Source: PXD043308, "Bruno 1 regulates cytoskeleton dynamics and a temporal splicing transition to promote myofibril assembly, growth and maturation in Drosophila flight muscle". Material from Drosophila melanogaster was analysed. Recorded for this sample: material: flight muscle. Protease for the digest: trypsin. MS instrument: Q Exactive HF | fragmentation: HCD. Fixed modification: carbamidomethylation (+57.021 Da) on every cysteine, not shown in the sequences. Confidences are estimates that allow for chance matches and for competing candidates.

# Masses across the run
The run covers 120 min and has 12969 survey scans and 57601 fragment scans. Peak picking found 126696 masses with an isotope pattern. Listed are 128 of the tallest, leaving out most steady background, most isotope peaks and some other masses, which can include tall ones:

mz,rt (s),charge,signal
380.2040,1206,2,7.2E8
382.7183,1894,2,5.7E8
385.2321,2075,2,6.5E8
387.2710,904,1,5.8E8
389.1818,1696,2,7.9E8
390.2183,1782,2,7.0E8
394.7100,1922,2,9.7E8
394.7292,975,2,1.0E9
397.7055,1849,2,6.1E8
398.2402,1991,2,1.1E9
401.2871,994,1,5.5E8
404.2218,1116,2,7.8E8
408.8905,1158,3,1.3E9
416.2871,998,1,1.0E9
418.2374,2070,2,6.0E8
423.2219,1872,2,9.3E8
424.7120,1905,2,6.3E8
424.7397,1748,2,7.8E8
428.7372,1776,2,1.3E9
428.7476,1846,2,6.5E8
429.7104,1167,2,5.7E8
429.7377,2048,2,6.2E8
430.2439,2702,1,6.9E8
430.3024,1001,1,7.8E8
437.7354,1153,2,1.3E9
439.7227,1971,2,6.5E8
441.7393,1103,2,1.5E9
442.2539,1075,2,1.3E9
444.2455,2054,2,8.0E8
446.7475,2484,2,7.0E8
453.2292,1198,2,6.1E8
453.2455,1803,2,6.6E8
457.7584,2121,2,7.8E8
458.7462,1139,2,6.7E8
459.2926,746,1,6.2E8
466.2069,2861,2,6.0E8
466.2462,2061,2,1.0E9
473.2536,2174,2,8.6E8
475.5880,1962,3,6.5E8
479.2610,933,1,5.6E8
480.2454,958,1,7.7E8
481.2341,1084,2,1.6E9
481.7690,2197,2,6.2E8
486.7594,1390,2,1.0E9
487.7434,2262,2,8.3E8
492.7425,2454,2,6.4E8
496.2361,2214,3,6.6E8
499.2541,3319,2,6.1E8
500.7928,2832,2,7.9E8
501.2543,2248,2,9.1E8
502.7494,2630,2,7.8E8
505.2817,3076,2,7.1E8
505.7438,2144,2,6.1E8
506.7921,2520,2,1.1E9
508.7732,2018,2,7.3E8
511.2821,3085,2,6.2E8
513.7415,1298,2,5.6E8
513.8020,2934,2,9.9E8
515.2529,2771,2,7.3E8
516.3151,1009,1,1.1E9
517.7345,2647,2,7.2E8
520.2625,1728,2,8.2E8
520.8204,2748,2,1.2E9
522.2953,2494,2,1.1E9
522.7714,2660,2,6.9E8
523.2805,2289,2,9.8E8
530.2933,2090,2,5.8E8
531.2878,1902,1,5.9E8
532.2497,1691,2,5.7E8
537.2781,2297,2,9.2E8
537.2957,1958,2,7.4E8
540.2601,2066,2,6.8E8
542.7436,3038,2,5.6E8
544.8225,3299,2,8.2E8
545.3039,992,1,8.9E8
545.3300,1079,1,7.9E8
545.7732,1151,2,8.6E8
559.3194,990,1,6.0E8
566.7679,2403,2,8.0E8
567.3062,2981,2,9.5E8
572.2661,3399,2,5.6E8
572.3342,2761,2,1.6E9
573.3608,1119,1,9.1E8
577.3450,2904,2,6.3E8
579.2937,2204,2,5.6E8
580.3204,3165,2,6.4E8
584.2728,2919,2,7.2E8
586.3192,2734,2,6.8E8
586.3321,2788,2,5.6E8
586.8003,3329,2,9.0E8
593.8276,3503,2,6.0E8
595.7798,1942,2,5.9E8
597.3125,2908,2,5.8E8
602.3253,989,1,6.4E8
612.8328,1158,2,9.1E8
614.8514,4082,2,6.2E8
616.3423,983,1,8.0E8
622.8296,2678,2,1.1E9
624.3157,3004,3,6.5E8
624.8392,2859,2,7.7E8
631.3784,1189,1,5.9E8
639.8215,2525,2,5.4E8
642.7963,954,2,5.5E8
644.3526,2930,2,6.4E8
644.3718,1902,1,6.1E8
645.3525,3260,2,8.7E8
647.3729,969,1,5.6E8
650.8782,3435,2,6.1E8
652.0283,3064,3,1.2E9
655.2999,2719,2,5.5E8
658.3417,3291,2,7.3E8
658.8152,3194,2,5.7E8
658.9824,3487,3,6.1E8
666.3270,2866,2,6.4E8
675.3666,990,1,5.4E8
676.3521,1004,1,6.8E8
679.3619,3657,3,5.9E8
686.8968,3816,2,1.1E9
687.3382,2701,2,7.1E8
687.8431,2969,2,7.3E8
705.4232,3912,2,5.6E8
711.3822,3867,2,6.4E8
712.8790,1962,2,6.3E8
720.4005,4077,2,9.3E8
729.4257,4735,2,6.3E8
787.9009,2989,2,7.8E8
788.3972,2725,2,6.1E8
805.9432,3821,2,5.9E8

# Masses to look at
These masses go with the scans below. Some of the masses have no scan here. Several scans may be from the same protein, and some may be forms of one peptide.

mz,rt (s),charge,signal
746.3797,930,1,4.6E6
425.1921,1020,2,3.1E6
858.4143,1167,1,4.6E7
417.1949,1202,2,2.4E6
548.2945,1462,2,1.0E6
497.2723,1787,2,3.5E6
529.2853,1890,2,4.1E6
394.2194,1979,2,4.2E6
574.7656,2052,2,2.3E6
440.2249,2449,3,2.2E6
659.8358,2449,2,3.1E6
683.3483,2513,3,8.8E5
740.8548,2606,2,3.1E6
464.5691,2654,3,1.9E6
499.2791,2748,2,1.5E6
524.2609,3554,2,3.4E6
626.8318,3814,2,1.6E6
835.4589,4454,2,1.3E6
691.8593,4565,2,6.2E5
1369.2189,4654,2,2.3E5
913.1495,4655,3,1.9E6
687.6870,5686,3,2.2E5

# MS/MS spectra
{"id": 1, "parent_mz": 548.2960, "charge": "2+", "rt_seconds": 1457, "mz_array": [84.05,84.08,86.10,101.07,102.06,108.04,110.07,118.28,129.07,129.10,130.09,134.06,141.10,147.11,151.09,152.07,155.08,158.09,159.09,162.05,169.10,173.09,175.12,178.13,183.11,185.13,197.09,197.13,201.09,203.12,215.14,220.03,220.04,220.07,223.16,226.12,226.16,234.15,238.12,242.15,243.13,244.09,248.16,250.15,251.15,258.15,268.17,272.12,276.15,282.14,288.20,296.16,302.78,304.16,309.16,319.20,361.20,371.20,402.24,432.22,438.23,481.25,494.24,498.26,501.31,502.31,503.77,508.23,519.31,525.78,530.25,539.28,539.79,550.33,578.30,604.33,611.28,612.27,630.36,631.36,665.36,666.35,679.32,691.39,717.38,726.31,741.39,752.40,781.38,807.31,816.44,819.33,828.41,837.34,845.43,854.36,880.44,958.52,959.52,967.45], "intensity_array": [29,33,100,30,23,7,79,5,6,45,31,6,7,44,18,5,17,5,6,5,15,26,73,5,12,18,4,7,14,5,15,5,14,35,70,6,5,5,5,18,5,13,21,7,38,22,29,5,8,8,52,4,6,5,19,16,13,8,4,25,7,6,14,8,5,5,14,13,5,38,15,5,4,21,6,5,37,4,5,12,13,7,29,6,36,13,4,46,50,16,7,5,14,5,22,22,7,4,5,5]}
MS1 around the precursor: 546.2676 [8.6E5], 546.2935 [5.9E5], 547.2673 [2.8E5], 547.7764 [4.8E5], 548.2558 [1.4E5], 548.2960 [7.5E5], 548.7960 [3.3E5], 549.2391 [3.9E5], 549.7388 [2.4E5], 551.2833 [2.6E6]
Rank 1: HIQAQLEEK
Confidence: almost certain, 99%
From: Spaghetti-squash activator, isoform C (sqa, A1Z7Y7)
Peak annotations:
86.10 → imm L/I
110.07 → imm H
223.16 → a2
129.10 → y1-H2O
147.11 → y1
251.15 → b2
717.38 → y6
84.08 → imm K-NH3
130.09 → y1-NH3
101.07 → imm Q
84.05 → imm E-H2O
102.06 → imm E
258.15 → y2-H2O
845.43 → y7
828.41 → y7-NH3
361.20 → b3-H2O
276.15 → y2
691.39 → b6
578.30 → b5
539.28 → precursor-H2O²⁺
959.52 → y8 isotope
958.52 → y8

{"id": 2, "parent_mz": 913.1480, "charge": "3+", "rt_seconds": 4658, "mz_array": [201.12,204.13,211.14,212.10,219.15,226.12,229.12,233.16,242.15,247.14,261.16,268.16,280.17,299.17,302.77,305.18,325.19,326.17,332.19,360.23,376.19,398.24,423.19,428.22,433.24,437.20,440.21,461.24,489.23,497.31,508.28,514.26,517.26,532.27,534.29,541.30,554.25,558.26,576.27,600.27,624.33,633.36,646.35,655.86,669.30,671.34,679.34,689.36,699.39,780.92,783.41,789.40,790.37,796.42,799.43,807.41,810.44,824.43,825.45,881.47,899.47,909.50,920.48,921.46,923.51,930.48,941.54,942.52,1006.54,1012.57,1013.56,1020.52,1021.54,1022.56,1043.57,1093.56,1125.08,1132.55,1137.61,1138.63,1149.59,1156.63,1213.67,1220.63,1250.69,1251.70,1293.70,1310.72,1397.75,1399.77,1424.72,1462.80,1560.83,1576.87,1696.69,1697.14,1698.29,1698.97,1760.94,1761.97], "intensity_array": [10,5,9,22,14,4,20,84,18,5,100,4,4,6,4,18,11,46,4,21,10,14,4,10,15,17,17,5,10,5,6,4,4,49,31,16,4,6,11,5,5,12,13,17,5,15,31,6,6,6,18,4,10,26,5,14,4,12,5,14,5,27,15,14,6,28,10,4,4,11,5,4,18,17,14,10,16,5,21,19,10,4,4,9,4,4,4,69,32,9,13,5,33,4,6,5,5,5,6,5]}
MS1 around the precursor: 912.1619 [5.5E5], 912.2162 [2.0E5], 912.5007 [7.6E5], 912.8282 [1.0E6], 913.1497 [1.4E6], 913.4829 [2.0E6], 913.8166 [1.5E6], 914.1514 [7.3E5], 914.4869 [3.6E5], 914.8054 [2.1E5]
Rank 1: LFVEPLDYSIYSPGLIFHNNITGK
Confidence: almost certain, 99%
From: RE30975p (CG16787, Q8SYW2)
Peak annotations:
261.16 → b2
233.16 → a2
1310.72 → y12
326.17 → internal VEP
1560.83 → y14
1397.75 → y13
930.48 → y8
796.42 → b7-H2O
360.23 → b3
229.12 → internal VE
1138.63 → y10-H2O
305.18 → y3
783.41 → y7
655.86 → y12²⁺
1125.08 → y20²⁺
1043.57 → y9
219.15 → internal FV-CO
646.35 → y6
576.27 → internal PLDYS
201.12 → y4-NH3²⁺
376.19 → internal FVE
211.14 → internal PL
780.92 → y14²⁺
1760.94 → y16
699.39 → y13²⁺
461.24 → internal IYSP
247.14 → internal FV
204.13 → y2
1213.67 → y11
1293.70 → y12-NH3
268.16 → internal PGL

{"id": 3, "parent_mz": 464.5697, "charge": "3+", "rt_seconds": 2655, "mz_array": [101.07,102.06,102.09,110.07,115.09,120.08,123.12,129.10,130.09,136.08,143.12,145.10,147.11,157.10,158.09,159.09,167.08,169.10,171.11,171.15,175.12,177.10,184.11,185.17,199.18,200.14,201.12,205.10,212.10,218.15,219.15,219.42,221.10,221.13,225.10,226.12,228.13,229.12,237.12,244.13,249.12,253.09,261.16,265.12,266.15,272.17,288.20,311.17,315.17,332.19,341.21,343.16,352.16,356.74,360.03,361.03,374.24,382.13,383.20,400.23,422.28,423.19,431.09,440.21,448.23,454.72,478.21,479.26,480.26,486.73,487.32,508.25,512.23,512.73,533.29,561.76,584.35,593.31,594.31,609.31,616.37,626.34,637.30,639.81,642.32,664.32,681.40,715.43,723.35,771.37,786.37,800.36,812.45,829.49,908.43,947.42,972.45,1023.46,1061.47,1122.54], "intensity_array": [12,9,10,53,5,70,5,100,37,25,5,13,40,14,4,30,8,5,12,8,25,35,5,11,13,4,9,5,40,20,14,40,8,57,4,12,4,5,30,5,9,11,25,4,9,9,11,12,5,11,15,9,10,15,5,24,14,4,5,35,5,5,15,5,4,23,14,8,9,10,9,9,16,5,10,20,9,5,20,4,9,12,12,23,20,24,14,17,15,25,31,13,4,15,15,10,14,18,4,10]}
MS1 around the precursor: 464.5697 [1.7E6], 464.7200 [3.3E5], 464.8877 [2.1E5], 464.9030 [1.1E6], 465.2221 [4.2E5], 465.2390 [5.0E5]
Rank 1: IGVVDHEYFNAK
Confidence: almost certain, 99%
From: ORF (ORF, Q8I7Q1)
Peak annotations:
129.10 → y1-H2O
120.08 → imm F
110.07 → imm H
147.11 → y1
130.09 → y1-NH3
136.08 → imm Y
771.37 → y6
639.81 → y11²⁺
454.72 → y7²⁺
642.32 → y5
218.15 → y2
561.76 → y9²⁺
1023.46 → y8
512.23 → y8²⁺
908.43 → y7
311.17 → b6²⁺
171.11 → b2
332.19 → y3
352.16 → internal VDH
1122.54 → y9
102.06 → imm E
201.12 → y2-NH3
479.26 → y4
315.17 → y3-NH3
143.12 → a2
200.14 → y2-H2O
382.13 → internal DHE

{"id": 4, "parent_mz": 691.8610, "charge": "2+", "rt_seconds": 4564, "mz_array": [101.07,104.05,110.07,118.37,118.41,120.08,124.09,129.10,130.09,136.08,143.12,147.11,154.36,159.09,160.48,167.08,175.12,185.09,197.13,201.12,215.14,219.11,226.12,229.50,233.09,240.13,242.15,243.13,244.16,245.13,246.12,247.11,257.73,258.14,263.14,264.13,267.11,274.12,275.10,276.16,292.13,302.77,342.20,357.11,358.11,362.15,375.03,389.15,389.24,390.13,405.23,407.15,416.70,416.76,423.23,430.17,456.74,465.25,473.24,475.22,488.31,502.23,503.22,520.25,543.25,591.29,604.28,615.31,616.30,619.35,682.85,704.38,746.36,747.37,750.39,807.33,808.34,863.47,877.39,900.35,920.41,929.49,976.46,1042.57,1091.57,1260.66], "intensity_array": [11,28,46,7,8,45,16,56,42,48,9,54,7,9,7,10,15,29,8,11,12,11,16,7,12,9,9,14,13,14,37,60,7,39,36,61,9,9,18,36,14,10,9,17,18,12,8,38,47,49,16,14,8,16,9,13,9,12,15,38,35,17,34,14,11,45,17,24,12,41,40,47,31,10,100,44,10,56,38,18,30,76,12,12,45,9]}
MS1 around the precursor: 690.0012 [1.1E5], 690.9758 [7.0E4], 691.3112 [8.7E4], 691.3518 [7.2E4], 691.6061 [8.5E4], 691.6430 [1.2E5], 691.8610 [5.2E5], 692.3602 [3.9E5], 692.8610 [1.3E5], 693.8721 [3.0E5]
Rank 1: QYDLIMMVLEK
Confidence: highly likely, 90%
From: ORF (ORF, Q8I7Q1)
Peak annotations:
750.39 → y6
264.13 → a2
863.47 → y7
129.10 → y1-H2O
147.11 → y1
390.13 → b3-NH3
136.08 → imm Y
389.24 → y3
1091.57 → y9
130.09 → y1-NH3
619.35 → y5
682.85 → precursor-H2O²⁺
258.14 → y2-H2O
877.39 → b7-H2O
389.15 → b3-H2O
276.16 → y2
488.31 → y4
503.22 → b4-NH3
746.36 → b6-H2O
104.05 → imm M
615.31 → b5-H2O
275.10 → b2-NH3
502.23 → b4-H2O
473.24 → internal DLIM
245.13 → internal IM
292.13 → b2
520.25 → b4
407.15 → b3
243.13 → internal LE
976.46 → b8-H2O
616.30 → b5-NH3
362.15 → internal MMV
215.14 → internal LE-CO
101.07 → a1
274.12 → b2-H2O
423.23 → y7-H2O²⁺

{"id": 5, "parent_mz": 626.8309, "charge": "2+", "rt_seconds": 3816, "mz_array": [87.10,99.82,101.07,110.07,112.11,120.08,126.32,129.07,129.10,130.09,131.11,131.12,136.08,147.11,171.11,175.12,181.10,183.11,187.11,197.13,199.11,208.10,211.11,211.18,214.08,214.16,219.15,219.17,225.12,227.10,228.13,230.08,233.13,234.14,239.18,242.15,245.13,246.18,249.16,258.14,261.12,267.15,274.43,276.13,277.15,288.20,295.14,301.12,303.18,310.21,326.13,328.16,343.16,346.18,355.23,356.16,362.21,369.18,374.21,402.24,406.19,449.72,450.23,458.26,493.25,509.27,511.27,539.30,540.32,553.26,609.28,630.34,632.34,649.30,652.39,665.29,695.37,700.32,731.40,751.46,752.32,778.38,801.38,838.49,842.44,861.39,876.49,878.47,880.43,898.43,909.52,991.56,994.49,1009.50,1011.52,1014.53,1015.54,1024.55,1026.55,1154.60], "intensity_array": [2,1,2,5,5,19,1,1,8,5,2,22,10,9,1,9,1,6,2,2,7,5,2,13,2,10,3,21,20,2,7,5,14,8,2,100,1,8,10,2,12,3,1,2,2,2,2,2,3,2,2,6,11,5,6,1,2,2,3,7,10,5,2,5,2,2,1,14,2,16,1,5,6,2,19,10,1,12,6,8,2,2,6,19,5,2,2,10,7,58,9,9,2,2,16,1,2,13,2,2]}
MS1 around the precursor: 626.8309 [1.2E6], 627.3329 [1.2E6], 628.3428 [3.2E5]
Rank 1: IQIPTFFGDSK
Confidence: almost certain, 99%
From: ORF (ORF, Q8I7Q1)
Peak annotations:
242.15 → b2
898.43 → y8
225.12 → b2-NH3
120.08 → imm F
1011.52 → y9
553.26 → y5
700.32 → y6
665.29 → internal PTFFGD
214.16 → a2
406.19 → y4
147.11 → y1
234.14 → y2
129.10 → y1-H2O
199.11 → internal PT
355.23 → b3
801.38 → y7
328.16 → internal PTF-H2O
449.72 → y8²⁺
346.18 → internal PTF
130.09 → y1-NH3
101.07 → imm Q
493.25 → internal PTFF
994.49 → y9-NH3
171.11 → internal PT-CO
181.10 → internal PT-H2O

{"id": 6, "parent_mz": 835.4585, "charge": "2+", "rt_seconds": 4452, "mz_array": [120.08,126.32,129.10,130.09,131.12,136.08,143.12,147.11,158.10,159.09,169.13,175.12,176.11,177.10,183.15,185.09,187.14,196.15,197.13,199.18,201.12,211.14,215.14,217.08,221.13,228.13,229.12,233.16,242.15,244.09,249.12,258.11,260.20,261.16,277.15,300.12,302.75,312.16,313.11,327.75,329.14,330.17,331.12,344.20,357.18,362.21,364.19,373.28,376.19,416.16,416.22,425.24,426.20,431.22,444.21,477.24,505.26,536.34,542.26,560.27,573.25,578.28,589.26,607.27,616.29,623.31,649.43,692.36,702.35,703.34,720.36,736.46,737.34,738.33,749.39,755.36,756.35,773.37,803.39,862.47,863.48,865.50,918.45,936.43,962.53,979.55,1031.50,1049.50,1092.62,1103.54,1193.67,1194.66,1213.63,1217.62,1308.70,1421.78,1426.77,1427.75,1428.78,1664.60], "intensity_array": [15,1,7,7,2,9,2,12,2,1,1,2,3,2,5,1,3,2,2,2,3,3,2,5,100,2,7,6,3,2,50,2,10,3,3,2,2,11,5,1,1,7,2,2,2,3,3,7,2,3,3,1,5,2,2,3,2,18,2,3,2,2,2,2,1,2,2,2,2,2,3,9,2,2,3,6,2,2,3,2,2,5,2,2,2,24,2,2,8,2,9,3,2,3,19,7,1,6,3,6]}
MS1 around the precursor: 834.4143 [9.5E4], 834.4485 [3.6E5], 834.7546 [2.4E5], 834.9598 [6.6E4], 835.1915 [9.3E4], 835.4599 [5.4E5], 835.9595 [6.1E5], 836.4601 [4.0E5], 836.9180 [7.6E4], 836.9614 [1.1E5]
Rank 1: TFIDTINESIYIIK
Confidence: almost certain, 99%
From: ORF (ORF, Q8I7Q1)
Peak annotations:
221.13 → a2
249.12 → b2
979.55 → y8
1308.70 → y11
536.34 → y4
120.08 → imm F
147.11 → y1
312.16 → internal IDT-H2O
260.20 → y2
136.08 → imm Y
1193.67 → y10
736.46 → y6
1092.62 → y9
129.10 → y1-H2O
330.17 → internal IDT
229.12 → internal ID
1421.78 → y12
373.28 → y3
130.09 → y1-NH3
233.16 → internal FI-CO
217.08 → internal DT
313.11 → internal NES-H2O
865.50 → y7
201.12 → internal SI
277.15 → internal IY
364.19 → internal SIY
477.24 → b4
187.14 → internal TI-CO
261.16 → internal FI
560.27 → b5-H2O
362.21 → b3
578.28 → b5
344.20 → b3-H2O
244.09 → internal NE
197.13 → internal TI-H2O
962.53 → y8-NH3
215.14 → internal TI
376.19 → internal FID
649.43 → y5
228.13 → internal IN
444.21 → internal DTIN
331.12 → internal NES
357.18 → internal INE

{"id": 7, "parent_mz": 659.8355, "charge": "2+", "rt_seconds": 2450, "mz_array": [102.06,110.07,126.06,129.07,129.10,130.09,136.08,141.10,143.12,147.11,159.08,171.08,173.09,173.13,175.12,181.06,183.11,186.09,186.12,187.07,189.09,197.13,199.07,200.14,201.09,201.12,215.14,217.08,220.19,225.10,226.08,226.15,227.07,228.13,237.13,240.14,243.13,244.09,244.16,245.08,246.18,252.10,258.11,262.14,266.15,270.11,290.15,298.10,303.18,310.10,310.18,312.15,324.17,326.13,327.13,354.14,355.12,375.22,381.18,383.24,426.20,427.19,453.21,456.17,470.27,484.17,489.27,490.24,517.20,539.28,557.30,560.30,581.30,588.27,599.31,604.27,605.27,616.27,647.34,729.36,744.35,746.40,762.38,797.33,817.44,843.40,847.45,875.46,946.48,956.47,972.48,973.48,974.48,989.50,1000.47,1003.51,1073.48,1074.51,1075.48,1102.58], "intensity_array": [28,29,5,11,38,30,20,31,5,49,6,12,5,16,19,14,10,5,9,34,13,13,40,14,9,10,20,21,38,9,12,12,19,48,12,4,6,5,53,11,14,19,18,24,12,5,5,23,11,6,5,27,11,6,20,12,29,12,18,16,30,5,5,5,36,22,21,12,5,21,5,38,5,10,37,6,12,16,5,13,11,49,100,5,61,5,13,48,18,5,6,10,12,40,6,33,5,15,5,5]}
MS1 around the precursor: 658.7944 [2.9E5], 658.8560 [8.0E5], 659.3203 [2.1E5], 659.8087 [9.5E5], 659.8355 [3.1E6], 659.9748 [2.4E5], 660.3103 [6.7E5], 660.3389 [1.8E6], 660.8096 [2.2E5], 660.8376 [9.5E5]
Rank 1: ESLNLYESHVK
Confidence: almost certain, 99%
From: ORF (ORF, Q8I7Q1)
Peak annotations:
762.38 → y6
147.11 → y1
875.46 → y7
199.07 → b2-H2O
989.50 → y8
129.10 → y1-H2O
599.31 → y5
470.27 → y4
130.09 → y1-NH3
426.20 → b4-H2O
110.07 → imm H
102.06 → a1
312.15 → b3-H2O
539.28 → b5-H2O
217.08 → b2
136.08 → imm Y
383.24 → y3
246.18 → y2
189.09 → a2
354.14 → internal ESH
324.17 → internal SHV
972.48 → y8-NH3
581.30 → y5-H2O
1102.58 → y9
453.21 → internal ESHV
517.20 → internal YESH
1073.48 → b9
557.30 → b5

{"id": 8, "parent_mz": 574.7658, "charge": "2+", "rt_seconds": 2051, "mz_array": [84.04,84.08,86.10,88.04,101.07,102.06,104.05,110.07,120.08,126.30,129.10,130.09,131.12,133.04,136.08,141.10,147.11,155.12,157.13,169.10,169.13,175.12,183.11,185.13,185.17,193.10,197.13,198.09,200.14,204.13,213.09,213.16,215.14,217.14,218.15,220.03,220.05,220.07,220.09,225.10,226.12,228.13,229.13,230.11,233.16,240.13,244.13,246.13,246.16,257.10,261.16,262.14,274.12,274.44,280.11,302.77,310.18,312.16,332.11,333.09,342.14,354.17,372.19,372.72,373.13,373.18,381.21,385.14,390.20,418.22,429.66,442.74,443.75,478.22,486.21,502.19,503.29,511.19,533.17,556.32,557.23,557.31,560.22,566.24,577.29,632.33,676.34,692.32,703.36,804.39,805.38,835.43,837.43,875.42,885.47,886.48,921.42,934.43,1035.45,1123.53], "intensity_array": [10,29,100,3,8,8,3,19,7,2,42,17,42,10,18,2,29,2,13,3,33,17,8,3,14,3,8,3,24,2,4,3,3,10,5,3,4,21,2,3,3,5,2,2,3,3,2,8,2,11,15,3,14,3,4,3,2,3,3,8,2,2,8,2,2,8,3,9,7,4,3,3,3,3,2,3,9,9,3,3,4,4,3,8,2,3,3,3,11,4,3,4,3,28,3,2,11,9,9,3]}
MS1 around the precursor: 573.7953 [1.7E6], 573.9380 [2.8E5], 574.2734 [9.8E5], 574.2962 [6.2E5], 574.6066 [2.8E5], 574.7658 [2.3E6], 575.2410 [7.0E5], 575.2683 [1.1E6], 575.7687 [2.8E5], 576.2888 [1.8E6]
Rank 1: LCGDAELENK
Confidence: almost certain, 99%
From: Spaghetti-squash activator, isoform C (sqa, A1Z7Y7)
Peak annotations:
86.10 → imm L/I
129.10 → y1-H2O
147.11 → y1
84.08 → imm K-NH3
875.42 → y8
130.09 → y1-NH3
261.16 → y2
274.12 → b2
703.36 → y6
84.04 → imm E-H2O
133.04 → imm C(cam)
503.29 → y4
1035.45 → y9
372.19 → y3-H2O
102.06 → imm E
246.13 → a2
333.09 → internal CGD
390.20 → y3
632.33 → y5
88.04 → imm D
244.13 → y2-NH3

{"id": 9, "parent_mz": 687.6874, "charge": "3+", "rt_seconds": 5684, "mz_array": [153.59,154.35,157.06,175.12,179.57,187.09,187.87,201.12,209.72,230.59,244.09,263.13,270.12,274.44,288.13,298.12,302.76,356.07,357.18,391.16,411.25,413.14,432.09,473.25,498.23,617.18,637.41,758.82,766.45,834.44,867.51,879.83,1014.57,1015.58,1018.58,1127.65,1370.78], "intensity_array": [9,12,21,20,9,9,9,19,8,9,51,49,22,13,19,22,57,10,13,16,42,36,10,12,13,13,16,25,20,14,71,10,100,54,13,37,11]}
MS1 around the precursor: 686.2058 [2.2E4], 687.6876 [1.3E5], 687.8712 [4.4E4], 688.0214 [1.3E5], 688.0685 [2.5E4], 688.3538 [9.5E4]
Rank 1: EWDLFNELFTELIHVR
Confidence: highly likely, 90%
From: ORF (ORF, Q8I7Q1)
Peak annotations:
1014.57 → y8
867.51 → y7
244.09 → internal NE
411.25 → y3
1127.65 → y9
413.14 → b3-H2O
298.12 → b2-H2O
175.12 → y1
766.45 → y6
288.13 → a2
637.41 → y5
391.16 → internal FNE
357.18 → internal NEL

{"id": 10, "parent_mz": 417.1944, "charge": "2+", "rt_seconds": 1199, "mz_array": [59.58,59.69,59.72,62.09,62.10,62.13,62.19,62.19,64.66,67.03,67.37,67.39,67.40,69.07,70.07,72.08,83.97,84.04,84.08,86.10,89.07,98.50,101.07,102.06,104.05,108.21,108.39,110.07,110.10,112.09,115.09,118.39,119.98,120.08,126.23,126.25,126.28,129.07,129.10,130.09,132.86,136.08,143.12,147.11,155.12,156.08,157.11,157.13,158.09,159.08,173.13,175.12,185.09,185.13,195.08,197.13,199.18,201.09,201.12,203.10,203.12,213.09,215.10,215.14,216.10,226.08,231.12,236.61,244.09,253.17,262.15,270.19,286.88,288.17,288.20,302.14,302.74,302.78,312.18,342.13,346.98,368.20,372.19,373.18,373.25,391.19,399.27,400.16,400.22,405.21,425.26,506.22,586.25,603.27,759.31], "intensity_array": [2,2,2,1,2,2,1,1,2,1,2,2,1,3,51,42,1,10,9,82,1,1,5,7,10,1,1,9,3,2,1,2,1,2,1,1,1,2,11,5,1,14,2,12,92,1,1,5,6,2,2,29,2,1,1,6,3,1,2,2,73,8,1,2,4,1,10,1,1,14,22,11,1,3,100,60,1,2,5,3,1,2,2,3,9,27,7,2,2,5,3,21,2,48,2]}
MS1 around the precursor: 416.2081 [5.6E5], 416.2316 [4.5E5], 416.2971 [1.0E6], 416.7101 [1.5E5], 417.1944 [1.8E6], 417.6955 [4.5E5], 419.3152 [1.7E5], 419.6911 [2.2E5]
Rank 1: VMPDESR
Confidence: almost certain, 98%
From: RE30975p (CG16787, Q8SYW2)
Peak annotations:
203.12 → a2
302.14 → y5²⁺
70.07 → imm P
603.27 → y5
72.08 → imm V
175.12 → y1
391.19 → y3
262.15 → y2
506.22 → y4
231.12 → b2
84.04 → imm E-H2O
104.05 → imm M
213.09 → internal PD
102.06 → imm E
158.09 → y1-NH3
342.13 → internal PDE
373.18 → y3-H2O
112.09 → imm R-NH3
185.09 → internal PD-CO
157.11 → y1-H2O

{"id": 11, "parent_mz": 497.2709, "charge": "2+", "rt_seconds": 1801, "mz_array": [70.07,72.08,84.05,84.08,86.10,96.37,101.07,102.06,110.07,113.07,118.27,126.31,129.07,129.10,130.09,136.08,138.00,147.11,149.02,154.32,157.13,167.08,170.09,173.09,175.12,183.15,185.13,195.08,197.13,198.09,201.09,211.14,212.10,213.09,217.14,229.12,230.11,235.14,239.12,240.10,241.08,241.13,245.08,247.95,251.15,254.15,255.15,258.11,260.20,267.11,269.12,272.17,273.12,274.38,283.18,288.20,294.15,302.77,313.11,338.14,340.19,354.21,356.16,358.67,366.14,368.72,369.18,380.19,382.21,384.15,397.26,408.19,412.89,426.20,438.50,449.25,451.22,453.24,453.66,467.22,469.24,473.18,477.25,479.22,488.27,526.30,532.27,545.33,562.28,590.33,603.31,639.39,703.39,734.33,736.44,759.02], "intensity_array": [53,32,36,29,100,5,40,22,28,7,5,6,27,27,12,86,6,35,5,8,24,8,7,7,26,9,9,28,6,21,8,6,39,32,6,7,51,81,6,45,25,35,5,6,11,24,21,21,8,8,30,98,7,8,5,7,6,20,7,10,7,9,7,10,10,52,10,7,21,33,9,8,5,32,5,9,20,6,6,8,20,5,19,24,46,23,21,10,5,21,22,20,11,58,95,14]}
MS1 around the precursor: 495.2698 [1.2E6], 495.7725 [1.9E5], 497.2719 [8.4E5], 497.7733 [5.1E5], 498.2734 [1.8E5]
Rank 1: QEPLEHLK
Confidence: almost certain, 99%
From: GEO05126p1 (Dmel\CG6329, Q7K188)
Peak annotations:
86.10 → imm L/I
736.44 → y6
70.07 → imm P
368.72 → y6²⁺
230.11 → a2
488.27 → precursor-H2O²⁺
240.10 → b2-H2O
101.07 → a1
84.05 → imm E-H2O
147.11 → y1
84.08 → imm K-NH3
110.07 → imm H
129.10 → y1-H2O
241.08 → b2-NH3
526.30 → y4
102.06 → imm E
590.33 → internal PLEHL
258.11 → b2
639.39 → y5
451.22 → b4-NH3
477.25 → internal PLEH
130.09 → y1-NH3
358.67 → b6-H2O²⁺
397.26 → y3
260.20 → y2
380.19 → internal LEH

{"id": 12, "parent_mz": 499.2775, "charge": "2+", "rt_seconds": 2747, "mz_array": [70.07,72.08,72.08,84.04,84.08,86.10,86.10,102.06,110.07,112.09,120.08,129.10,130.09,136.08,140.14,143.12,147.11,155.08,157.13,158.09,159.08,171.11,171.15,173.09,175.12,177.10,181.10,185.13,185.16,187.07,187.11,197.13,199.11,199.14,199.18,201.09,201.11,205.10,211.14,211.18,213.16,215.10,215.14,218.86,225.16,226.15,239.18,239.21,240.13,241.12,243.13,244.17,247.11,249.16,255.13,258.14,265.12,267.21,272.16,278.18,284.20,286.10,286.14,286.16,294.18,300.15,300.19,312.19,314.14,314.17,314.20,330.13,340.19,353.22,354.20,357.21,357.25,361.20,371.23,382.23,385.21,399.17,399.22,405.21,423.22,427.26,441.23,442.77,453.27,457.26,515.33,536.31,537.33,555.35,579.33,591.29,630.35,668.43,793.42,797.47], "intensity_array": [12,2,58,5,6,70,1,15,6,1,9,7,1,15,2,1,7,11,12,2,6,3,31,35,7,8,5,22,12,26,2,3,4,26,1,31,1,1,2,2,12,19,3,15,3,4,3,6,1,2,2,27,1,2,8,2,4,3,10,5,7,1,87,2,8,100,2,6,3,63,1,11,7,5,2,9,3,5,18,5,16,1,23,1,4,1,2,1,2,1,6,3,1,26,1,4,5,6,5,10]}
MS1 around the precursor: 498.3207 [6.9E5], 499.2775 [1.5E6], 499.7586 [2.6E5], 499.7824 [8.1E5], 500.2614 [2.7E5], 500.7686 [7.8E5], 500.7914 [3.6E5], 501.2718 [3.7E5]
Rank 1: AEELPTLPK
Confidence: highly likely, 90%
From: ORF (ORF, Q8I7Q1)
Peak annotations:
86.10 → imm L/I
173.09 → a2
201.09 → b2
244.17 → y2
555.35 → y5
102.06 → imm E
70.07 → imm P
330.13 → b3
797.47 → y7
294.18 → internal LPT-H2O
129.10 → y1-H2O
147.11 → y1
340.19 → internal ELP
312.19 → internal LPT
668.43 → y6
84.08 → imm K-NH3
278.18 → y5²⁺
84.04 → imm E-H2O
226.15 → y2-H2O
357.25 → y3
441.23 → internal ELPT
537.33 → y5-H2O
130.09 → y1-NH3

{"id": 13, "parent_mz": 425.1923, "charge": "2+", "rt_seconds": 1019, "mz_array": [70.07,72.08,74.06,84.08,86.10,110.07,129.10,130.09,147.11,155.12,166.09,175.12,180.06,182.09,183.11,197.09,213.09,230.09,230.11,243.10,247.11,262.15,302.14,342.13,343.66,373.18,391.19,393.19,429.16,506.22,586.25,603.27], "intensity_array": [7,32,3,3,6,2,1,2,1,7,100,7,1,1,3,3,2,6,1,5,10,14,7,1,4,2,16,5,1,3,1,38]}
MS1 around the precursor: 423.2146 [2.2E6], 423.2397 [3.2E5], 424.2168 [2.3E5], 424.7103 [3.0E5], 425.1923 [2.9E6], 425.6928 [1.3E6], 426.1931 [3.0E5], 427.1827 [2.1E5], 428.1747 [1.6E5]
Against scan 10, the neutral mass is about 16.00 Da heavier. Shared peaks include scan 10's y1, y2, y3, y4, y5 and y5²⁺. Shifted by that mass: that scan's b2 to 247.11.
Rank 1: VM[+15.9949]PDESR
Confidence: almost certain, 99%
From: RE30975p (CG16787, Q8SYW2)
Peak annotations:
603.27 → y5
72.08 → imm V
391.19 → y3
262.15 → y2
247.11 → b2
70.07 → imm P
302.14 → y5²⁺
175.12 → y1
393.19 → precursor-CH4SO²⁺
506.22 → y4
183.11 → b2-CH4SO
213.09 → internal PD
373.18 → y3-H2O
342.13 → internal PDE
429.16 → internal PDES
586.25 → y5-NH3

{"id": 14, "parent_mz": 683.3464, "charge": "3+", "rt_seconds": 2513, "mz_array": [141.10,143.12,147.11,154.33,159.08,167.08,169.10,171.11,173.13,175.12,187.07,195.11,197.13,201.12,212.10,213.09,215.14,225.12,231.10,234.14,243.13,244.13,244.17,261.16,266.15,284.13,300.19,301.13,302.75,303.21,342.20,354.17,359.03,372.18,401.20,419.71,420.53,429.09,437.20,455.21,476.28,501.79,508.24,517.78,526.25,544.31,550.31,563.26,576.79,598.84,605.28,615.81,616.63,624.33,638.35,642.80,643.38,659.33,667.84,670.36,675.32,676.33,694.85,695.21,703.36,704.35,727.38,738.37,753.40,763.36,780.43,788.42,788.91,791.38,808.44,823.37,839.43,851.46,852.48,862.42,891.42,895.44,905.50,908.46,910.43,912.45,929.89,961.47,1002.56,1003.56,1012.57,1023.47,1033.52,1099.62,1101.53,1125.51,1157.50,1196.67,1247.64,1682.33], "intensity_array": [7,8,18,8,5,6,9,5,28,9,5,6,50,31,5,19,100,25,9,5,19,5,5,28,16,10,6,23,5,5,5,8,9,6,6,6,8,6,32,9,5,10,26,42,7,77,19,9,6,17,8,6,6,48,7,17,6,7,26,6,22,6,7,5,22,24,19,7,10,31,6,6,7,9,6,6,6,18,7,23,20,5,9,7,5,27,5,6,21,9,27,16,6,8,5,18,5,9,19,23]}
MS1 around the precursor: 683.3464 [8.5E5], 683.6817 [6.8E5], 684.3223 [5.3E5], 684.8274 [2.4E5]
Rank 1: EIETAVASPNQQHVPSVNK
Confidence: highly likely, 90%
From: Uncharacterized protein, isoform C (Dmel\CG8547, Q0E980)
Peak annotations:
215.14 → a2
544.31 → y5
624.33 → y11²⁺
261.16 → y2
667.84 → y12²⁺
225.12 → b2-H2O
704.35 → internal PNQQHV
703.36 → y13²⁺
243.13 → b2
1247.64 → y11
147.11 → y1
455.21 → b4-H2O
354.17 → b3-H2O
605.28 → internal PNQQH
659.33 → y12-NH3²⁺
694.85 → y13-NH3²⁺
526.25 → b5-H2O
780.43 → y7
615.81 → y11-NH3²⁺
643.38 → y6
401.20 → internal ETAV
788.42 → y15²⁺
372.18 → b3
244.13 → y2-NH3
Further peaks fit a co-eluting peptide: APPPPPPPLAPGEK (2+), giving b2 169.10, b3 266.15, y9 905.50, y10 1002.56, y11 1099.62, y12 1196.67

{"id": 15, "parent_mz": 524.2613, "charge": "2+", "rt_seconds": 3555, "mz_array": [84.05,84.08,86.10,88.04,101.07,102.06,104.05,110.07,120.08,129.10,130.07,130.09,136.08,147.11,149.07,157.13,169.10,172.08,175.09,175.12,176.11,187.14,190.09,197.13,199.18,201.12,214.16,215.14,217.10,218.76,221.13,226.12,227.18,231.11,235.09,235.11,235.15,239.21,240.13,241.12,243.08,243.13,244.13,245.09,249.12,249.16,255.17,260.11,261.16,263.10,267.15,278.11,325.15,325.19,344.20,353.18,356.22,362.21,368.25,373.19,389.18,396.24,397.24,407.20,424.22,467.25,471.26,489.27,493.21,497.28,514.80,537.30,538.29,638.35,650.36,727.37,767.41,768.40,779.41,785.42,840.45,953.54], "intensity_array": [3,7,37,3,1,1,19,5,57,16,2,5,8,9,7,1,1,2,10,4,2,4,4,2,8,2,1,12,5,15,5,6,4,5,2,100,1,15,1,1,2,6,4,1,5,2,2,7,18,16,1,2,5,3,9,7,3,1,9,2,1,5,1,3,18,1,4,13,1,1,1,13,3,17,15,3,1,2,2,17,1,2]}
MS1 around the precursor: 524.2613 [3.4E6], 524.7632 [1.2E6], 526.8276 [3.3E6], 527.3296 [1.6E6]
Rank 1: DFFTLYNK
Confidence: almost certain, 99%
From: Mitochondrial import inner membrane translocase subunit Tim10B (Tim9b, Q9Y0V3)
Peak annotations:
235.11 → a2
120.08 → imm F
86.10 → imm L/I
261.16 → y2
424.22 → y3
638.35 → y5
785.42 → y6
129.10 → y1-H2O
263.10 → b2
537.30 → y4
215.14 → internal TL
147.11 → y1
344.20 → internal FTL-H2O
136.08 → imm Y
84.08 → imm K-NH3
231.11 → internal FT-H2O
130.09 → y1-NH3
221.13 → internal FT-CO
249.12 → internal FT
244.13 → y2-NH3
187.14 → internal TL-CO
88.04 → a1
407.20 → y3-NH3
768.40 → y6-NH3
197.13 → internal TL-H2O
278.11 → internal YN
245.09 → b2-H2O
362.21 → internal FTL
493.21 → b4-H2O
767.41 → y6-H2O
Further peaks fit a co-eluting peptide: MQLLEIITHPGTSK (3+), giving b2 260.11, b3 373.19, y5 489.27, y7 727.37, y8 840.45, y9 953.54

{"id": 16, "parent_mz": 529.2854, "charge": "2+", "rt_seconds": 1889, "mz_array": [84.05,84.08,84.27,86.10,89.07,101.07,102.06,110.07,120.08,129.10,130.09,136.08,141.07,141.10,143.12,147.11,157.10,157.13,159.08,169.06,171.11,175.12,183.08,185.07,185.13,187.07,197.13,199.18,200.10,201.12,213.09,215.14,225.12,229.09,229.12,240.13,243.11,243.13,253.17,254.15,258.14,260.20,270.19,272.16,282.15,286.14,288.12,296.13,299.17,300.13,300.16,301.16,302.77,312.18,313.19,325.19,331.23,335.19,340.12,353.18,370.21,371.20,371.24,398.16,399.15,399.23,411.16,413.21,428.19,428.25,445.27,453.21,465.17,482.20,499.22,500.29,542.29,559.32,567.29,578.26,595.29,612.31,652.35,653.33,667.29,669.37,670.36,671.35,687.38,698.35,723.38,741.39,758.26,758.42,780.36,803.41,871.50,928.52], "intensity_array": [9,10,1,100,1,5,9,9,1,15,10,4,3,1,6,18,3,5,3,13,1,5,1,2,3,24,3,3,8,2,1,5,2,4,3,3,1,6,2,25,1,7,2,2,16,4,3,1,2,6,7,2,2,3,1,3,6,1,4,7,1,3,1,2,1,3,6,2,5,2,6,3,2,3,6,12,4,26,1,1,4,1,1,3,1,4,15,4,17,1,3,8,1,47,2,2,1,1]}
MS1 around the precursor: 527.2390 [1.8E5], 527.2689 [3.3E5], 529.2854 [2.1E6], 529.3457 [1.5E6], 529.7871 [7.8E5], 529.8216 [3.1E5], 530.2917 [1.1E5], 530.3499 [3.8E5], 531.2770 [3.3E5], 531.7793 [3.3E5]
Rank 1: EGIAQNNALK
Confidence: almost certain, 99%
From: ORF (ORF, Q8I7Q1)
Peak annotations:
86.10 → imm L/I
758.42 → y7
559.32 → y5
187.07 → b2
147.11 → y1
687.38 → y6
282.15 → b3-H2O
670.36 → y6-NH3
129.10 → y1-H2O
169.06 → b2-H2O
130.09 → y1-NH3
84.08 → imm K-NH3
102.06 → a1
84.05 → imm E-H2O
741.39 → y7-NH3
200.10 → internal AQ
260.20 → y2
353.18 → b4-H2O
445.27 → y4
300.13 → internal NNA
331.23 → y3
143.12 → internal GI-CO
101.07 → imm Q
157.13 → internal IA-CO
428.19 → internal AQNN
542.29 → y5-NH3
229.09 → internal NN
595.29 → b6-H2O
185.13 → internal IA
159.08 → a2
780.36 → b8-H2O
413.21 → internal NNAL
299.17 → internal NAL
272.16 → a3
428.25 → y4-NH3
171.11 → internal GI
243.11 → internal QN
313.19 → internal IAQ
928.52 → y9
370.21 → internal GIAQ
871.50 → y8

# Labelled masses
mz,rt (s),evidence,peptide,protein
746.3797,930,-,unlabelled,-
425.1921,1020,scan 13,VM[+15.9949]PDESR,RE30975p (Q8SYW2)
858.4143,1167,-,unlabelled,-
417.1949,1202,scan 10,VMPDESR,RE30975p (Q8SYW2)
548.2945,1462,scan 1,HIQAQLEEK,sqa
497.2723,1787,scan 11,QEPLEHLK,GEO05126p1 (Q7K188)
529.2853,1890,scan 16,EGIAQNNALK,ORF
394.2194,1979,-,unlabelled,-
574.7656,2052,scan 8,LCGDAELENK,sqa
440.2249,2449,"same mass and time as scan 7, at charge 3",ESLNLYESHVK,ORF
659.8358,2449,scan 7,ESLNLYESHVK,ORF
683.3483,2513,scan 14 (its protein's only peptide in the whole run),EIETAVASPNQQHVPSVNK,"Uncharacterized protein, isoform C (Q0E980) (rests on one peptide)"
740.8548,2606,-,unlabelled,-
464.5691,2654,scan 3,IGVVDHEYFNAK,ORF
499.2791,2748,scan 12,AEELPTLPK,ORF
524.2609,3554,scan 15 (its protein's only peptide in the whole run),DFFTLYNK,Tim9b (rests on one peptide)
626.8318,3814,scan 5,IQIPTFFGDSK,ORF
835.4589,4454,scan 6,TFIDTINESIYIIK,ORF
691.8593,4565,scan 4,QYDLIMMVLEK,ORF
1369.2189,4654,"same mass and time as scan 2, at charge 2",LFVEPLDYSIYSPGLIFHNNITGK,RE30975p (Q8SYW2)
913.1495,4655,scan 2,LFVEPLDYSIYSPGLIFHNNITGK,RE30975p (Q8SYW2)
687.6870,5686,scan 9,EWDLFNELFTELIHVR,ORF

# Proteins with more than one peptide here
- Scans 1 and 8: 2 peptides of Spaghetti-squash activator, isoform C (sqa, A1Z7Y7). These scans cover residues 362-371 and 876-884 of its 888 residues.
- Scans 2, 10 and 13: 2 peptides of RE30975p (CG16787, Q8SYW2). These scans cover residues 96-119 and 220-226 of its 253 residues.
- Scans 3, 4, 5, 6, 7, 9, 12 and 16: 8 peptides of ORF (ORF, Q8I7Q1). These scans cover residues 54-76, 119-128, 225-260, 336-349 and 373-383 of its 2360 residues.